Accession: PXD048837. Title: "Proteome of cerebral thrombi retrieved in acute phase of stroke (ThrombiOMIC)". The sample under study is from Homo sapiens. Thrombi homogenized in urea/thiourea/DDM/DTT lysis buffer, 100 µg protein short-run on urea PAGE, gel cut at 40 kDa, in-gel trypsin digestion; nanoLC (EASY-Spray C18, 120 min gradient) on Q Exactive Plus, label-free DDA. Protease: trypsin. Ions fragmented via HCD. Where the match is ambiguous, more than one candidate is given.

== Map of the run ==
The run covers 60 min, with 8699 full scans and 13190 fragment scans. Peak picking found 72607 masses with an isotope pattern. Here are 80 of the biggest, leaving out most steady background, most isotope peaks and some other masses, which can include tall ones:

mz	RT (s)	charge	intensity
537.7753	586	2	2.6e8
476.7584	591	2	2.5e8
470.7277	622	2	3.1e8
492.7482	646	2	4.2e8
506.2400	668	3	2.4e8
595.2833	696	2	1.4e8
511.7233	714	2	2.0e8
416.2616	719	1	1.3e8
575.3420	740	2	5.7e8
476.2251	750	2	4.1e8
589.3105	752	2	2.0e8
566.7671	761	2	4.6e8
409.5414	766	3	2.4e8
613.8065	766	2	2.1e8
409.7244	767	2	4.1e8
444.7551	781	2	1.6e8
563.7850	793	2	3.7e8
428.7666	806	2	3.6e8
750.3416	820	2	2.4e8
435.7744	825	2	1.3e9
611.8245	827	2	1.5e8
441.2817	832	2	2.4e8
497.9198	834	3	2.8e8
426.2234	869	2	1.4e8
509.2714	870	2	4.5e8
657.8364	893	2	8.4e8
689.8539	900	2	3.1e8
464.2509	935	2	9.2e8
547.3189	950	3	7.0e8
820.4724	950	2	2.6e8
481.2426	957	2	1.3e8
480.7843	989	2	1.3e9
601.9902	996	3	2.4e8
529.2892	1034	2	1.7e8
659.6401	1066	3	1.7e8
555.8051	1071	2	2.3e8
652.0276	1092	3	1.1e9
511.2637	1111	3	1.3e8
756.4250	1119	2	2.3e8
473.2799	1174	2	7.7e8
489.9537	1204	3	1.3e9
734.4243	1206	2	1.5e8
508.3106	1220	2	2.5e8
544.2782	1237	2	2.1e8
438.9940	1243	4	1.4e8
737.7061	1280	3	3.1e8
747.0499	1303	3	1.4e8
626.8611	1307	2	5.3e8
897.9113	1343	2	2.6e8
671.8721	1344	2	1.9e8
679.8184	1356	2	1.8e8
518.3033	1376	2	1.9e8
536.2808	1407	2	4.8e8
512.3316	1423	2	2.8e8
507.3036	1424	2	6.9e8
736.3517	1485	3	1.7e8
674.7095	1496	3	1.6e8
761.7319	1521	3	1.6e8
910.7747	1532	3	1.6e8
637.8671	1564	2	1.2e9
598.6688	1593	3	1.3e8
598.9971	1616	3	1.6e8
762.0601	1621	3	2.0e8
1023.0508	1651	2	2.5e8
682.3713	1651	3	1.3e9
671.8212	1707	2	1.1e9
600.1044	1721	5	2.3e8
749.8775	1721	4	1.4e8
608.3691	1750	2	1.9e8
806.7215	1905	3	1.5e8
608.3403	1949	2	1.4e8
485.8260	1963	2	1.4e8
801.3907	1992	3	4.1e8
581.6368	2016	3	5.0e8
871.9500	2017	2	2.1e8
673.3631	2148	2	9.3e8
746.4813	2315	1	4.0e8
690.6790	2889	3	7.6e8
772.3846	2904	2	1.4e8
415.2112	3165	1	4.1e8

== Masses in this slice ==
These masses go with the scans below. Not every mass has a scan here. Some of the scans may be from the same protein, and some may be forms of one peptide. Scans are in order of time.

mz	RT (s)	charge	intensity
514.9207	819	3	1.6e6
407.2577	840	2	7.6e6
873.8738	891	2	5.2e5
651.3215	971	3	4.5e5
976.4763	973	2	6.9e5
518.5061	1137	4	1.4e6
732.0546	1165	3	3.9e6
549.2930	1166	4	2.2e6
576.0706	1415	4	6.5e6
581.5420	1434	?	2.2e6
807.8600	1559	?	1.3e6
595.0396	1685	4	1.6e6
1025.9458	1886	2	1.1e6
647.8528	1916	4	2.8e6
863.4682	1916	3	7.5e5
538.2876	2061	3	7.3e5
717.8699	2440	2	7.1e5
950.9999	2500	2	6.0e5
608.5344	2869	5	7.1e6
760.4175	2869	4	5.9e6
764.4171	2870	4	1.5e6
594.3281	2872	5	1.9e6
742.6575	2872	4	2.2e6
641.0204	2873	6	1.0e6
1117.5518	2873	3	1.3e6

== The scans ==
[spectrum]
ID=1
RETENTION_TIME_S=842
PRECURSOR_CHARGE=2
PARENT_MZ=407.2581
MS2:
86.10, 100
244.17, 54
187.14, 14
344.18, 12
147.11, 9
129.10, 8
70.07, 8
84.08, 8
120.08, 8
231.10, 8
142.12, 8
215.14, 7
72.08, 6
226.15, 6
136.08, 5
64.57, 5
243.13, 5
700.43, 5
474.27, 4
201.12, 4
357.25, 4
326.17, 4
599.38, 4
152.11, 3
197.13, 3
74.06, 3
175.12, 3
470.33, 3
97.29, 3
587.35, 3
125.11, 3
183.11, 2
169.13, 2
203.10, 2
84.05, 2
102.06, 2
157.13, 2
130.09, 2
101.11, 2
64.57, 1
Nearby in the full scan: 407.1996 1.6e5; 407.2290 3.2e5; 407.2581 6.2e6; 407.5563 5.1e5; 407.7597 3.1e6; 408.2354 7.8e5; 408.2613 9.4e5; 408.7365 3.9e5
Suggested sequence: LTEIIPK
How sure: very strong, 99%
From: Integrin beta-2 (ITGB2, P05107)
Ion assignments:
ion	m/z
imm. P	70.07
imm. T	74.06
imm. E-18	84.05
imm. K-17	84.08
imm. L/I	86.10
imm. K	101.11
imm. E	102.06
y1-18	129.10
y1-17	130.09
y1	147.11
a2	187.14
b2-18	197.13
int. TE-28	203.10
b2	215.14
y2-18	226.15
int. TE	231.10
int. EI	243.13
y2	244.17
b3-18	326.17
b3	344.18
y3	357.25
y4	470.33
y5	599.38
y6	700.43

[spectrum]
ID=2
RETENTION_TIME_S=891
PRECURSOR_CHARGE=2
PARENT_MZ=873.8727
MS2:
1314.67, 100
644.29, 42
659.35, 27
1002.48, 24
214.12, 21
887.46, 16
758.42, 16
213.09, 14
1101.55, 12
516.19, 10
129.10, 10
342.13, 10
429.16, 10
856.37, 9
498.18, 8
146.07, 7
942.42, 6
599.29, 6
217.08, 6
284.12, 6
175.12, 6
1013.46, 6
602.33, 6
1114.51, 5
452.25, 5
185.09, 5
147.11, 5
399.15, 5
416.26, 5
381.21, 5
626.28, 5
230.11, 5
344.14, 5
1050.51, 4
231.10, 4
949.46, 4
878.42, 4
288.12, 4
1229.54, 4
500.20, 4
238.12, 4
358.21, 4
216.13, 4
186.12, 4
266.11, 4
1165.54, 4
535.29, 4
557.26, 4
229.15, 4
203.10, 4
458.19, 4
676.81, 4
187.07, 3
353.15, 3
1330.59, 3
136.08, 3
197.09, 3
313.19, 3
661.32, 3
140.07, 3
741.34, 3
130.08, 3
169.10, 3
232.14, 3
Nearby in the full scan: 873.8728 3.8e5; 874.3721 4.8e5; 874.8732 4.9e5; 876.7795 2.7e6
Suggested sequence: ETADTDTADQ[Deamidated]VM[Oxidation]ASFK
How sure: strong, 95%
From: Alpha-actinin-1 (ACTN1, P12814)
Ion assignments:
ion	m/z
y1-18	129.10
y1-17	130.08
y1	147.11
a2	203.10
b2-18	213.09
b2	231.10
b3-18	284.12
y3	381.21
b4-18	399.15
y4	452.25
b5-18	500.20
y5-64	535.29
y5	599.29
y8-64	878.42
y8	942.42
y9-64	949.46
y9	1013.46
y10-64	1050.51
y10	1114.51
y11-64	1165.54
y11	1229.54
y12	1330.59

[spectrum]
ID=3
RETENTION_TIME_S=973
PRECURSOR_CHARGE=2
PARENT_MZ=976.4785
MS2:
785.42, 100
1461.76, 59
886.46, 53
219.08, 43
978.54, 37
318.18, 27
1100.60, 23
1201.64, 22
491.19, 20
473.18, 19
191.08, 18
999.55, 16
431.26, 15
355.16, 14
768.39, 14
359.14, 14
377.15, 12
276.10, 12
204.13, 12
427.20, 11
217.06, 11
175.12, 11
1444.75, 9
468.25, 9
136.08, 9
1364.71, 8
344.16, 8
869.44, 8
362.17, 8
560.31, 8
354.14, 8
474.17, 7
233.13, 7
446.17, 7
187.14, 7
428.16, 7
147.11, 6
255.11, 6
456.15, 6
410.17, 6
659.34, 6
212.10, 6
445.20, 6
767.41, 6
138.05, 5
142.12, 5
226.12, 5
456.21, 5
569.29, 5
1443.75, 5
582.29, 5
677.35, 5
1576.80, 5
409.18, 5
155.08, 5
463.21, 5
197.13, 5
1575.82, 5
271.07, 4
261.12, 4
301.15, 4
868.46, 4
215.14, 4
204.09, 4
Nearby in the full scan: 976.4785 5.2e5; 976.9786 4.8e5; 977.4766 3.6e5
Suggested sequence: M[Oxidation]AGTNPYTTITPQEINGK
How sure: very strong, 99%
From: Alpha-actinin-1 (ACTN1, P12814)
Ion assignments:
ion	m/z
imm. Y	136.08
y1	147.11
b2-64	155.08
int. TI-28	187.14
a2	191.08
int. TI-18	197.13
y2	204.13
b3-64	212.10
int. TI	215.14
b2	219.08
int. PQ	226.12
int. PY-28	233.13
int. PY	261.12
b3	276.10
y3-17	301.15
y3	318.18
int. AGTN	344.16
int. PQE	355.16
b4-18	359.14
int. PYT	362.17
b4	377.15
b5-64	427.20
y4	431.26
int. TPQE	456.21
int. PQEI	468.25
b5-18	473.18
b5-17	474.17
b5	491.19
y5	560.31
int. PQEIN	582.29
int. PYTTIT	677.35
y7-18	767.41
y7-17	768.39
y7	785.42
y8-18	868.46
y8-17	869.44
y8	886.46
y9	999.55
y10	1100.60
y11	1201.64
y12	1364.71
y13-18	1443.75
y13	1461.76
y14	1575.82

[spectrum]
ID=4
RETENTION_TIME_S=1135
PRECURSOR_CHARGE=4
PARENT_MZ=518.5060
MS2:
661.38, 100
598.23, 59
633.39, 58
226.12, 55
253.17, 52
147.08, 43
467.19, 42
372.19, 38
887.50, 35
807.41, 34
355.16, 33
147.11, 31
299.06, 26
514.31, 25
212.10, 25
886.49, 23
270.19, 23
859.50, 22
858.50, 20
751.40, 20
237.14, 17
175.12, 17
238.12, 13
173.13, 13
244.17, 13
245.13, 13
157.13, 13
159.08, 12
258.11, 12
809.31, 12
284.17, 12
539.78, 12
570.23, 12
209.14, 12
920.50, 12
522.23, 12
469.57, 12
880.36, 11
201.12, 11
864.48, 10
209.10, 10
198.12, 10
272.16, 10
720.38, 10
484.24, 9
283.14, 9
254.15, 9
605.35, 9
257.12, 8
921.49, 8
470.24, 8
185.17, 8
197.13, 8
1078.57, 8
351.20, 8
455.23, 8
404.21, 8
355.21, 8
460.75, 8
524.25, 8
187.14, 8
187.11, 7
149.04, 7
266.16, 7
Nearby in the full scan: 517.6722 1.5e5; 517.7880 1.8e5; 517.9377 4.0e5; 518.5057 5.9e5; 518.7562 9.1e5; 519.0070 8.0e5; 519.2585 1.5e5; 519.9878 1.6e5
Suggested sequence: HVDDMPNALSALSDLHAHK
How sure: very strong, 99%
From: Hemoglobin subunit alpha (HBA1, P69905) (or a close relative)
Ion assignments:
ion	m/z
y1	147.11
a2	209.14
b2	237.14
int. ALS-18	254.15
y2-18	266.16
int. ALS	272.16
int. PNA	283.14
y2	284.17
y3	355.21
y7^2+	404.21
y8^2+	460.75
b4	467.19
y18^4+	484.24
y10^2+	539.78
a5	570.23
b5	598.23
y5	605.35
y6	720.38
y7	807.41
b8	880.36
y8	920.50
y10	1078.57

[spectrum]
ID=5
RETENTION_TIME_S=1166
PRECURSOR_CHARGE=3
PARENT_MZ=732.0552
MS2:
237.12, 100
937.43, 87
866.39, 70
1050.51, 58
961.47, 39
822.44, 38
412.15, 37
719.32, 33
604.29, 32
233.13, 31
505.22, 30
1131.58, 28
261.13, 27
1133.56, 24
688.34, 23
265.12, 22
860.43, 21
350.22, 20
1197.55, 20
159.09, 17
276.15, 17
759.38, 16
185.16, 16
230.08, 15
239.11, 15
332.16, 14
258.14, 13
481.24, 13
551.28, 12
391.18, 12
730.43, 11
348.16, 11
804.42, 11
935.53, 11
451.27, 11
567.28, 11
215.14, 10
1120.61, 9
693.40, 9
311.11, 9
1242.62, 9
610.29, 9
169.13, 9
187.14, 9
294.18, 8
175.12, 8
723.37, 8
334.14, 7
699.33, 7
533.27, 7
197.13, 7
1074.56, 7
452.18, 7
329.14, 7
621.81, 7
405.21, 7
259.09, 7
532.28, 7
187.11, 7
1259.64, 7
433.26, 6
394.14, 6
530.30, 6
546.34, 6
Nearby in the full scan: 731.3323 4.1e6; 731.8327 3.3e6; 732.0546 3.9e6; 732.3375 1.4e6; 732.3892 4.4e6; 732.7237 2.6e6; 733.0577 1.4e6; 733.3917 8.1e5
Suggested sequence: IVHTIEEIQGLTTAHEQFK
How sure: very strong, 99%
From: Alpha-actinin-1 (ACTN1, P12814)
Ion assignments:
ion	m/z
a2	185.16
y2	294.18
b3	350.22
y3-17	405.21
b4-18	433.26
b4	451.27
y8^2+	481.24
y4-18	533.27
b5-18	546.34
y4	551.28
y11-17^2+	621.81
y5	688.34
b6	693.40
y6	759.38
b7-18	804.42
b7	822.44
y7	860.43
b8	935.53
y8	961.47
y9	1074.56
b10	1120.61
y10	1131.58
y11-17	1242.62
y11	1259.64

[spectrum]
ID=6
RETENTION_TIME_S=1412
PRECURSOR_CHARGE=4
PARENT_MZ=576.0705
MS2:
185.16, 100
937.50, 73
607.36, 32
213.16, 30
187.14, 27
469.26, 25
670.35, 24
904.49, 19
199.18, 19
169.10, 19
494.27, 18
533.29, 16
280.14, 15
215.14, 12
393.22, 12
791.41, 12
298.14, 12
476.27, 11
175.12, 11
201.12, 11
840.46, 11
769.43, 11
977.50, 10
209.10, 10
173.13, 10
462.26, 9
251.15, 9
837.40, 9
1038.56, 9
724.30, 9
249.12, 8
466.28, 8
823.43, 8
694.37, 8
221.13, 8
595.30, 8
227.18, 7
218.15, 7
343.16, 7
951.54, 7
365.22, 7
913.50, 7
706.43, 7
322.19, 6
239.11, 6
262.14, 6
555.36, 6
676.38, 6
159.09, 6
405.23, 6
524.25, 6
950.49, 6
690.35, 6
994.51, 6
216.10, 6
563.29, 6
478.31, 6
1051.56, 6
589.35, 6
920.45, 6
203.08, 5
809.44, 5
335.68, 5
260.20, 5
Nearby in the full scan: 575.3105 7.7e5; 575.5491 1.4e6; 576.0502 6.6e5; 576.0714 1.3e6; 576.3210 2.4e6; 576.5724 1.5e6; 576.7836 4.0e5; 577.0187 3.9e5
Suggested sequence: LVTLAAHLPAEFTPAVHASLDK
How sure: very strong, 99%
From: Hemoglobin subunit alpha (HBA1, P69905) (or a close relative)
Ion assignments:
ion	m/z
int. PA	169.10
int. VT-28	173.13
a2	185.16
int. TL-28	187.14
int. VT	201.12
int. AH	209.10
b2	213.16
int. TL	215.14
int. FT-28	221.13
int. FT	249.12
int. HL	251.15
y2	262.14
int. AAH	280.14
int. PAE	298.14
int. AHL	322.19
y6^2+	335.68
int. LAAH	393.22
int. PAVH	405.23
y4	462.26
y9^2+	469.26
y5	533.29
y6	670.35
b7	706.43
y7	769.43
y8-17	823.43
y8	840.46
y9	937.50
y10	1038.56

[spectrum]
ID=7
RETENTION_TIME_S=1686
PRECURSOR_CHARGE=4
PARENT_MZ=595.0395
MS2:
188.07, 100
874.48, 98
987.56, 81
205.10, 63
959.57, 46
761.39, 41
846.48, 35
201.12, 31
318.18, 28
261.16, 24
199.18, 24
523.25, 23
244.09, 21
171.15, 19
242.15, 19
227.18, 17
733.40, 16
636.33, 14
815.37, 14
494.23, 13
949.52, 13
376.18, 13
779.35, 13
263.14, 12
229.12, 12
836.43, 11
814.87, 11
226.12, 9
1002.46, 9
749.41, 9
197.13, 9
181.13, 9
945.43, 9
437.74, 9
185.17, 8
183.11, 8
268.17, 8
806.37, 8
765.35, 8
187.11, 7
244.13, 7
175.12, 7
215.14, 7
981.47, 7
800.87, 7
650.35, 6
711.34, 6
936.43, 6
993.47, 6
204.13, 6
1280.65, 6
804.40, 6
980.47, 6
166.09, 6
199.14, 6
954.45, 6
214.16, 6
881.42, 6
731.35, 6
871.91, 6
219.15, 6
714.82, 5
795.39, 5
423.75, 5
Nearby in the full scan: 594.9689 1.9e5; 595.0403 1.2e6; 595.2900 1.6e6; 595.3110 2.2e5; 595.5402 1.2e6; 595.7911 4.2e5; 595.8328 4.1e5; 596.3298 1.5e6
Suggested sequence: IDQLEGDHQLIQEALIFDNK with a calcium ion in place of two protons (+37.947 Da); the site is not settled
How sure: weak, 40%
Runners-up: something unlisted (weak, 60%)
From: Alpha-actinin-1 (ACTN1, P12814), if the peptide is right
Ion assignments:
ion	m/z
a2	201.12
b2	229.12
y2-17	244.13
y2	261.16
y3	376.18
y8^2+	494.23
y4	523.25
y5	636.33
y6	749.41
b13^2+	779.35
y13-17^2+	795.39
b14^2+	814.87
b14^2+ isotope	815.37
y15-17^2+	881.42
y16-18^2+	945.43
y16^2+	954.45
y17-17^2+	1002.46

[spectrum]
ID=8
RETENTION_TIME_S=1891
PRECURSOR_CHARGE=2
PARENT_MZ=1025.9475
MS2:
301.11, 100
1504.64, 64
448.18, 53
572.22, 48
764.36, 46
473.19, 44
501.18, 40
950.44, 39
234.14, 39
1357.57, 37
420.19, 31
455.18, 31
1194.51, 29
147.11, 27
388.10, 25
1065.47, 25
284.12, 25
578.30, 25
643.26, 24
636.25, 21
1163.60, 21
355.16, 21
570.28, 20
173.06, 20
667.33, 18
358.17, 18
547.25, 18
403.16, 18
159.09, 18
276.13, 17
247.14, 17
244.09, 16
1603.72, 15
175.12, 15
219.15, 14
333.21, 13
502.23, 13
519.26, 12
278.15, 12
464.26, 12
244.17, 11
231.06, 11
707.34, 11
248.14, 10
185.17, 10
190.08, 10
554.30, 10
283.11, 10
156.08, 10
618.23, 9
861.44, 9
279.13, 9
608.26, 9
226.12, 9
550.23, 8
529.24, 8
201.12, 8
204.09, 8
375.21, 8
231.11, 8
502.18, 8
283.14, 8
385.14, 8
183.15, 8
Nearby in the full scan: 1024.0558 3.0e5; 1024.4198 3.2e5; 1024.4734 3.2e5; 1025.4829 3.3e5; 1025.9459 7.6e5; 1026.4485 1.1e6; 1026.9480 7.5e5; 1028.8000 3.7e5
Suggested sequence: GDQFVFYEDWGENMVSK
How sure: very strong, 99%
From: Acylamino-acid-releasing enzyme (APEH, P13798)
Ion assignments:
ion	m/z
y1	147.11
imm. W	159.09
b2	173.06
int. FV-28	219.15
y2	234.14
int. DQ	244.09
int. FV	247.14
int. QF-28	248.14
int. QF	276.13
b3-18	283.11
b3	301.11
y3	333.21
int. QFV	375.21
a4	420.19
b4	448.18
y4	464.26
a5	519.26
b5-18	529.24
b5	547.25
y5	578.30
y6	707.34
y7	764.36
y8	950.44
y9	1065.47
y10	1194.51
y11	1357.57
y12	1504.64
y13	1603.72

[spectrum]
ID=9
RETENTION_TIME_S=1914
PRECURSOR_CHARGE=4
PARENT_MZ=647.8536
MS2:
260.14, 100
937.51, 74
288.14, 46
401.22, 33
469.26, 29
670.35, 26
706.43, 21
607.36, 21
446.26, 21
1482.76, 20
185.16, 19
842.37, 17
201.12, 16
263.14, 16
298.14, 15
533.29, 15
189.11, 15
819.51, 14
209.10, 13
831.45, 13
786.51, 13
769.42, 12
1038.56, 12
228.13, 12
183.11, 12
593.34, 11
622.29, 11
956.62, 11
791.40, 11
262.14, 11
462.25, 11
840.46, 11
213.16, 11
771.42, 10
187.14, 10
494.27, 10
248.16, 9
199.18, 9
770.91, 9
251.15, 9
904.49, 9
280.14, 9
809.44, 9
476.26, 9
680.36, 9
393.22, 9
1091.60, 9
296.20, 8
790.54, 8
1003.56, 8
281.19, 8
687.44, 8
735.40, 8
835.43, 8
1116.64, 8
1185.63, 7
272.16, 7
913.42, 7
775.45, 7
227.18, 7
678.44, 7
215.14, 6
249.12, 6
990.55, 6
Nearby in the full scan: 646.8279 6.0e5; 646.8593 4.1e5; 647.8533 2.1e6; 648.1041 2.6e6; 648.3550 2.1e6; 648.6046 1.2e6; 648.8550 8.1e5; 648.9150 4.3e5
Compared with scan 6, the neutral mass is about 287.13 Da heavier. The peaks in common include scan 6's y4, y5, y6, y7, y8, y9, y9^2+ and y10.
Suggested sequence: C[Propionamide]LLVTLAAHLPAEFTPAVHASLDK
How sure: very strong, 99%
From: Hemoglobin subunit alpha (HBA1, P69905) (or a close relative)
Ion assignments:
ion	m/z
int. VT-18	183.11
int. LV-28	185.16
int. TL-28	187.14
int. LL-28	199.18
int. VT	201.12
int. AH	209.10
int. LV	213.16
int. TL	215.14
int. LL	227.18
int. FT	249.12
int. HL	251.15
a2	260.14
y2	262.14
int. ASL	272.16
int. AAH	280.14
b2	288.14
int. PAE	298.14
int. LAAH	393.22
b3	401.22
y4	462.25
y9^2+	469.26
int. PAVHA	476.26
y5	533.29
y6	670.35
y7	769.42
y8	840.46
y9	937.51
y10	1038.56
y11	1185.63
y14	1482.76

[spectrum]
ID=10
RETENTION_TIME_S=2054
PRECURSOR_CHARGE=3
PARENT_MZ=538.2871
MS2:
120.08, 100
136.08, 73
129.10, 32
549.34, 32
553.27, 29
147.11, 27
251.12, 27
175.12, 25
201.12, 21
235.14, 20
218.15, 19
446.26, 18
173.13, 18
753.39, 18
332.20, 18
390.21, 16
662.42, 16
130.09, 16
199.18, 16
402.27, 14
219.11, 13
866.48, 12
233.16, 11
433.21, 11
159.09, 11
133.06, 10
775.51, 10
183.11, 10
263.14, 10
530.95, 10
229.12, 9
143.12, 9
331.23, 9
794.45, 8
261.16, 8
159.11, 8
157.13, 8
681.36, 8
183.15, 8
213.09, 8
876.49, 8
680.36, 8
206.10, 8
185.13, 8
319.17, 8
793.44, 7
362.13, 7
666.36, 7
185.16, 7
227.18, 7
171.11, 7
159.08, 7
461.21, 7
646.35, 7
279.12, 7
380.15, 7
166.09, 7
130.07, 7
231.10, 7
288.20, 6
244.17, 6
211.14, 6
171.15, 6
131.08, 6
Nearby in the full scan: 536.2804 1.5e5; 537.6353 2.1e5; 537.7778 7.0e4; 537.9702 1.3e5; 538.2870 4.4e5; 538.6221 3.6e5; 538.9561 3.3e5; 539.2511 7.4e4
Suggested sequence: ESYVETELIFALAK
How sure: very strong, 99%
From: Clathrin heavy chain 1 (CLTC, Q00610)
Ion assignments:
ion	m/z
imm. F	120.08
y1-18	129.10
y1-17	130.09
imm. Y	136.08
y1	147.11
y2-17	201.12
y2	218.15
y3	331.23
int. IFA	332.20
b3-18	362.13
b3	380.15
y4	402.27
b4-18	461.21
y5	549.34
y6	662.42
y7	775.51

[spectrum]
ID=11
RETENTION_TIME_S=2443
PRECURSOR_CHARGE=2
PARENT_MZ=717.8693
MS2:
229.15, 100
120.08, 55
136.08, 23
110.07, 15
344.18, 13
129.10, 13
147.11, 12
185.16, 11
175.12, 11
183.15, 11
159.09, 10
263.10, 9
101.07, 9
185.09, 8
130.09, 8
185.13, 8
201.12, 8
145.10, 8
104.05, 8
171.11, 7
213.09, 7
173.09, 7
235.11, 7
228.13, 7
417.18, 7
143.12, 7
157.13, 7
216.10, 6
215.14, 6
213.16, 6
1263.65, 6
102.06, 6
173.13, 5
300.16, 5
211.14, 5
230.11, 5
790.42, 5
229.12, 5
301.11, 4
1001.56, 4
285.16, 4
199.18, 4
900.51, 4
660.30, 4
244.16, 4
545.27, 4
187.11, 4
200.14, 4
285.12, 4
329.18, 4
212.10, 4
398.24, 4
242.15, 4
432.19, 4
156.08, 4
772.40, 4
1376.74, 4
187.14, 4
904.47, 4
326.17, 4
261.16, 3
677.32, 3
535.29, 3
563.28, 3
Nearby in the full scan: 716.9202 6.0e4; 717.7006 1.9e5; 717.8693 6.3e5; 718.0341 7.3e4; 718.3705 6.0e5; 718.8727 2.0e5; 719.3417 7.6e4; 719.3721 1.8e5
Suggested sequence: TAGYGINILGMDPL
How sure: very strong, 99%
From: Complement component C9 (C9, P02748)
Ion assignments:
ion	m/z
imm. M	104.05
imm. Y	136.08
a2	145.10
b2	173.09
y2-18	211.14
b3-18	212.10
y2	229.15
b3	230.11
int. GIN	285.16
y3-18	326.17
y3	344.18
int. LGMD	417.18
b5-18	432.19
a6	535.29
b6-18	545.27
b6	563.28
b7-17	660.30
b7	677.32
b8-18	772.40
b8	790.42

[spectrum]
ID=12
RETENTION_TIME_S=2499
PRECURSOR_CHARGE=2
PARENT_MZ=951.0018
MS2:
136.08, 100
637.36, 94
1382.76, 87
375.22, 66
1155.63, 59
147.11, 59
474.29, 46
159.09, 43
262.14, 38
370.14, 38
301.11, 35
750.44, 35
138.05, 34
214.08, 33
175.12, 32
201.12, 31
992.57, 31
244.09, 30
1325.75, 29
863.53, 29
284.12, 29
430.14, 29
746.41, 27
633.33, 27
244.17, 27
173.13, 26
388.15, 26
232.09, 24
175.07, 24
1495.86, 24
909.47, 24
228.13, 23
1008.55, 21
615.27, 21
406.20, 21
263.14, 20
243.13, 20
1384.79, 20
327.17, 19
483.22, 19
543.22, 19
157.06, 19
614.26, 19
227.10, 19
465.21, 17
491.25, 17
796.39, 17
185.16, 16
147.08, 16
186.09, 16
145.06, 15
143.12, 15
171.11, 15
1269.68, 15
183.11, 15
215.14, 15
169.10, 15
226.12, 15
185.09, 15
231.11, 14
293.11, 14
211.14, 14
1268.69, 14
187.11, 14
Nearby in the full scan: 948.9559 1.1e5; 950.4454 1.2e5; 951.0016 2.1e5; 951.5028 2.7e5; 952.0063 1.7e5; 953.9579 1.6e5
Suggested sequence: SSSGSLGGLYELIYVLDK
How sure: very strong, 99%
From: Complement component C9 (C9, P02748)
Ion assignments:
ion	m/z
imm. Y	136.08
int. LG-28	143.12
int. SG	145.06
a2	147.08
y1	147.11
b2-18	157.06
int. LG	171.11
int. SL-28	173.13
b2	175.07
int. SL-18	183.11
int. SL	201.12
int. SSG-18	214.08
int. EL-28	215.14
int. LGG	228.13
int. SSG	232.09
int. EL	243.13
b3-18	244.09
y2	262.14
int. YV	263.14
int. YE	293.11
b4-18	301.11
y3	375.22
b5-18	388.15
y4	474.29
int. YVLD	491.25
b8-18	615.27
y5	637.36
y6	750.44
y7	863.53
y8	992.57
y9	1155.63
y11	1325.75
y12	1382.76
y13	1495.86

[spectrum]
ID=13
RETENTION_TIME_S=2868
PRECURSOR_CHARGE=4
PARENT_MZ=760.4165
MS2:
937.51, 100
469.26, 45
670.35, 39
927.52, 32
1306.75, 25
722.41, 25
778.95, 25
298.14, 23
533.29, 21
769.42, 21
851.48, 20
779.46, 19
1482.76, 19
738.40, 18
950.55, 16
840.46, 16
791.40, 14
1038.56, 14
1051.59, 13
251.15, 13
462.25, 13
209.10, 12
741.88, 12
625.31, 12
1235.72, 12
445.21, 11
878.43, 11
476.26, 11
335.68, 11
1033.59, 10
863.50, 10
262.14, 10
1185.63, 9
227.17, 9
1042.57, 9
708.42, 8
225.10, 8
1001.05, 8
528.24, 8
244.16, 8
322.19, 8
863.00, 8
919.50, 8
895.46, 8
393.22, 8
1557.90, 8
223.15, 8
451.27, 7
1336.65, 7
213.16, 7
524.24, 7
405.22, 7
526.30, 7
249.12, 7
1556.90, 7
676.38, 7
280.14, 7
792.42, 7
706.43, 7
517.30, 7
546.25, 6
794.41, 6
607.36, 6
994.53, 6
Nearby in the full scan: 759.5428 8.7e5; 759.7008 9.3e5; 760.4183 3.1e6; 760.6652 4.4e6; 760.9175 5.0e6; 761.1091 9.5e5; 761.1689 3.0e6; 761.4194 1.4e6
Relative to scan 9, this peptide measures about 450.25 Da heavier. Recurring here: that scan's y6, y7, y8, y9, y9^2+, y10, y11 and y14. Shifted by that mass: scan 9's b2 to 738.40 (b6 here), b3 to 851.48 (b7 here).
Suggested sequence: LLSHC[Propionamide]LLVTLAAHLPAEFTPAVHASLDK
How sure: very strong, 99%
From: Hemoglobin subunit alpha (HBA1, P69905) (or a close relative)
Ion assignments:
ion	m/z
int. AH	209.10
int. LV	213.16
int. HL-28	223.15
int. SH	225.10
b2	227.17
int. FT	249.12
int. HL	251.15
y2	262.14
int. AAH	280.14
int. PAE	298.14
int. AHL	322.19
y6^2+	335.68
int. LAAH	393.22
int. PAVH	405.22
int. PAEF	445.21
b4	451.27
y4	462.25
y9^2+	469.26
int. PAVHA	476.26
b9-18^2+	517.30
b9^2+	526.30
y5	533.29
int. PAEFT	546.25
b5	625.31
y6	670.35
b13^2+	722.41
b6	738.40
y14^2+	741.88
y7	769.42
b14^2+	778.95
y8	840.46
b7	851.48
b16^2+	863.00
b16^2+ isotope	863.50
y9-18	919.50
b17^2+	927.52
y9	937.51
b8	950.55
y19^2+	994.53
b18^2+	1001.05
b9-18	1033.59
y10	1038.56
b19-18^2+	1042.57
b9	1051.59
y11	1185.63
b11	1235.72
b12	1306.75
y14	1482.76
b14	1556.90
b14 isotope	1557.90

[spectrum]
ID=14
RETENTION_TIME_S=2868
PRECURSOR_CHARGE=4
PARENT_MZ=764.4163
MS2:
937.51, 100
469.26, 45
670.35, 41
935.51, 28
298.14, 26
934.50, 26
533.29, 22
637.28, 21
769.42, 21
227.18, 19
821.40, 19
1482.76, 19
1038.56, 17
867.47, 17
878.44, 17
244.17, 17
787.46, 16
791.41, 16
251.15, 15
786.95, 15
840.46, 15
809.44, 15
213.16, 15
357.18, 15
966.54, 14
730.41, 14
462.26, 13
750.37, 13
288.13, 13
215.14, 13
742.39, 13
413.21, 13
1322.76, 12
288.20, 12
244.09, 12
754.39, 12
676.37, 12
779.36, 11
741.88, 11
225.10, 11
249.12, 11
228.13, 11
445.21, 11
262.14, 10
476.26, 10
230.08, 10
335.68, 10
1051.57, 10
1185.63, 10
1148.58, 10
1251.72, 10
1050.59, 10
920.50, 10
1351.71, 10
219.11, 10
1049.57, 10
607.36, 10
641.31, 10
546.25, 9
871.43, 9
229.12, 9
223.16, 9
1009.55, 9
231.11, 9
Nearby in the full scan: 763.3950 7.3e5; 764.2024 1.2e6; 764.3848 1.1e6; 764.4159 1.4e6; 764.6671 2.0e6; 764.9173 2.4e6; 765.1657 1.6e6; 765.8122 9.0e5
Compared with scan 13, the neutral mass is about 16.00 Da heavier. Recurring here: that scan's y7, y8, y9, y9^2+, y10, y11, y14 and y14^2+. Moved by the same mass: that scan's b5 to 641.31, b6 to 754.39, b7 to 867.47, b8 to 966.54, b11 to 1251.72.
Suggested sequence: LLSH[Oxidation]C[Propionamide]LLVTLAAHLPAEFTPAVHASLDK
How sure: moderate, 70%
Runners-up: something unlisted (very weak, 30%)
From: Hemoglobin subunit alpha (HBA1, P69905) (or a close relative), if the peptide is right
Ion assignments:
ion	m/z
int. LV	213.16
int. TL	215.14
int. HL-28	223.16
b2	227.18
int. LD	229.12
int. FT-18	231.11
int. FT	249.12
int. HL	251.15
y2	262.14
int. PAE	298.14
y6^2+	335.68
int. PAEF	445.21
y4	462.26
y9^2+	469.26
int. PAVHA	476.26
y5	533.29
b5	641.31
y6	670.35
b13^2+	730.41
y14^2+	741.88
y14^2+ isotope	742.39
b6	754.39
y7	769.42
b14^2+	786.95
y8	840.46
b7	867.47
b17^2+	935.51
y9	937.51
b8	966.54
y10	1038.56
b9-18	1049.57
y11	1185.63
b11	1251.72
b12	1322.76
y14	1482.76

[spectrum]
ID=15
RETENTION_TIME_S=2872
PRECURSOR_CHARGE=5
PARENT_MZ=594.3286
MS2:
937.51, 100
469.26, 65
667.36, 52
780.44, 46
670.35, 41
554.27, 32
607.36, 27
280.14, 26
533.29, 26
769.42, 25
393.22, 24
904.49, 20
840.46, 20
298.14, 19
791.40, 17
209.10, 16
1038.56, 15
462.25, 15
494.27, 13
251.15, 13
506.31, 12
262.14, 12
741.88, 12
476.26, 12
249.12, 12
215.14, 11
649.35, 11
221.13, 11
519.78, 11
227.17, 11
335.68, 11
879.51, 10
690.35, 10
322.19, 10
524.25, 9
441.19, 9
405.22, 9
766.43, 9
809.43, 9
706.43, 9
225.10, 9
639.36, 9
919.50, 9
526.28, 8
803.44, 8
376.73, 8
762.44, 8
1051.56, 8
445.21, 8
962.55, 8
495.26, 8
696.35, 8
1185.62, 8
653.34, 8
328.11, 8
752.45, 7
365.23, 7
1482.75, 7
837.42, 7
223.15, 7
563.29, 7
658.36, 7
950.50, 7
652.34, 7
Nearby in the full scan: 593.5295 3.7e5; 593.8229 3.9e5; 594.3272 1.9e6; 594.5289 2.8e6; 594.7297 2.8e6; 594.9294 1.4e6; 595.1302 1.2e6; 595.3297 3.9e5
Against scan 13, this peptide measures about 71.03 Da lighter. Shared peaks include scan 13's y7, y8, y9, y9^2+, y10, y11, y14 and y14^2+. Shifted by that mass: that scan's b5 to 554.27, b6 to 667.36, b7 to 780.44, b8 to 879.51.
Suggested sequence: LLSHCLLVTLAAHLPAEFTPAVHASLDK
How sure: very strong, 99%
From: Hemoglobin subunit alpha (HBA1, P69905) (or a close relative)
Ion assignments:
ion	m/z
int. AH	209.10
int. TL	215.14
int. FT-28	221.13
int. HL-28	223.15
int. SH	225.10
b2	227.17
int. FT	249.12
int. HL	251.15
y2	262.14
int. AAH	280.14
int. PAE	298.14
int. AHL	322.19
int. SHC	328.11
y6^2+	335.68
int. LAAH	393.22
int. PAVH	405.22
int. LSHC	441.19
int. PAEF	445.21
y4	462.25
y9^2+	469.26
int. PAVHA	476.26
y10^2+	519.78
a5	526.28
y5	533.29
b5	554.27
int. PAVHAS	563.29
a6	639.36
b6-18	649.35
y6-18	652.34
b6	667.36
y6	670.35
y14^2+	741.88
b7-18	762.44
y7	769.42
b7	780.44
y8	840.46
b8	879.51
y9-18	919.50
y9	937.51
b9-18	962.55
y10	1038.56
y11	1185.62
y14	1482.75

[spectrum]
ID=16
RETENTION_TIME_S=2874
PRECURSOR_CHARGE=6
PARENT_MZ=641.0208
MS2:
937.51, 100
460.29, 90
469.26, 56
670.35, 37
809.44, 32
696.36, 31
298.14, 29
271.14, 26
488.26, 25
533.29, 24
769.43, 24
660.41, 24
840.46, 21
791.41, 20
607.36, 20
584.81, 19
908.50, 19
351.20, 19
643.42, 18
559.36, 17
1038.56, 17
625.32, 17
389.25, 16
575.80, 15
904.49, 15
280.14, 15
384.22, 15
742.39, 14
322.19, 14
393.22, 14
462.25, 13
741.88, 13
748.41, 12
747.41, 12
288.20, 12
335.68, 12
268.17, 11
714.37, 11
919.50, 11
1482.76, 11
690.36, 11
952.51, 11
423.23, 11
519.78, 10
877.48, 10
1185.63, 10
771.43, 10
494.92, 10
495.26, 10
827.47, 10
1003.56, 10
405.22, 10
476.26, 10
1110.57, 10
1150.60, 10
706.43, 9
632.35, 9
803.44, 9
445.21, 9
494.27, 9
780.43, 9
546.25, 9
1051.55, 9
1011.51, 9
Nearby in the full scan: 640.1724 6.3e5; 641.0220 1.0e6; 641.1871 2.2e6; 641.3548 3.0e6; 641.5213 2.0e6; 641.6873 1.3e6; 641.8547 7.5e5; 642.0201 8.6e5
Suggested sequence: VDPVNFKLLSHC[Propionamide]LLVTLAAHLPAEFTPAVHASLDK picked at isotope +3
How sure: strong, 90%
From: Hemoglobin subunit alpha (HBA1, P69905) (or a close relative)
Ion assignments:
ion	m/z
int. PAV	268.17
int. AAH	280.14
int. PAE	298.14
int. AHL	322.19
y6^2+	335.68
int. LAAH	393.22
int. PAVH	405.22
int. PAEF	445.21
y4	462.25
y9^2+	469.26
int. PAVHA	476.26
y14^3+	494.92
y14^3+ isotope	495.26
y10^2+	519.78
y5	533.29
int. PAEFT	546.25
y11-17^2+	584.81
y6	670.35
y14^2+	741.88
y14^2+ isotope	742.39
y7	769.43
y8	840.46
y9-18	919.50
y9	937.51
y10	1038.56
y11	1185.63
y14	1482.76

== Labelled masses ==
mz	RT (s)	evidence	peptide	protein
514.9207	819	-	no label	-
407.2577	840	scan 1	LTEIIPK	ITGB2
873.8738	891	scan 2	ETADTDTADQ[Deamidated]VM[Oxidation]ASFK	ACTN1
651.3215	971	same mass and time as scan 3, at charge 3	M[Oxidation]AGTNPYTTITPQEINGK	ACTN1
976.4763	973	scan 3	M[Oxidation]AGTNPYTTITPQEINGK	ACTN1
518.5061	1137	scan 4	HVDDMPNALSALSDLHAHK	HBA1 (or a close relative)
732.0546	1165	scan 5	IVHTIEEIQGLTTAHEQFK	ACTN1
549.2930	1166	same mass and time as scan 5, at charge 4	IVHTIEEIQGLTTAHEQFK	ACTN1
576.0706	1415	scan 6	LVTLAAHLPAEFTPAVHASLDK	HBA1 (or a close relative)
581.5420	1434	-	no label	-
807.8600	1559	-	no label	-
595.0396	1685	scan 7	IDQLEGDHQLIQEALIFDNK and a calcium ion in place of two protons (+37.947 Da), position not fixed by the fragments (only a guess)	ACTN1, if the peptide is right
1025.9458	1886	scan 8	GDQFVFYEDWGENMVSK	APEH
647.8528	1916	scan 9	C[Propionamide]LLVTLAAHLPAEFTPAVHASLDK	HBA1 (or a close relative)
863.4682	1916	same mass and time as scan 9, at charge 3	C[Propionamide]LLVTLAAHLPAEFTPAVHASLDK	HBA1 (or a close relative)
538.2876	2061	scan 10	ESYVETELIFALAK	CLTC
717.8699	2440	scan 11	TAGYGINILGMDPL	C9
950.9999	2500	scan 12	SSSGSLGGLYELIYVLDK	C9
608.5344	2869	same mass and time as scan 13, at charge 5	LLSHC[Propionamide]LLVTLAAHLPAEFTPAVHASLDK	HBA1 (or a close relative)
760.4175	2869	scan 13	LLSHC[Propionamide]LLVTLAAHLPAEFTPAVHASLDK	HBA1 (or a close relative)
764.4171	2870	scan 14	LLSH[Oxidation]C[Propionamide]LLVTLAAHLPAEFTPAVHASLDK (uncertain)	HBA1 (or a close relative), if the peptide is right
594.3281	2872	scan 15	LLSHCLLVTLAAHLPAEFTPAVHASLDK	HBA1 (or a close relative)
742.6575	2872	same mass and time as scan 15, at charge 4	LLSHCLLVTLAAHLPAEFTPAVHASLDK	HBA1 (or a close relative)
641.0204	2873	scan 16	VDPVNFKLLSHC[Propionamide]LLVTLAAHLPAEFTPAVHASLDK picked at isotope +3	HBA1 (or a close relative)
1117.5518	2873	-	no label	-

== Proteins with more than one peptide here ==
- Scans 2, 3 and 5: 3 peptides of Alpha-actinin-1 (ACTN1, P12814). These scans cover residues 537-555, 586-603 and 819-834 of its 892 residues. Scan 7 may belong here too.
- Scans 4, 6, 9, 13, 15 and 16: 5 peptides of Hemoglobin subunit alpha (HBA1, P69905). These scans cover residues 73-91 and 94-128 of its 142 residues. Scan 14 may belong here too.
- Scans 11 and 12: 2 peptides of Complement component C9 (C9, P02748). These scans cover residues 155-168 and 347-364 of its 559 residues.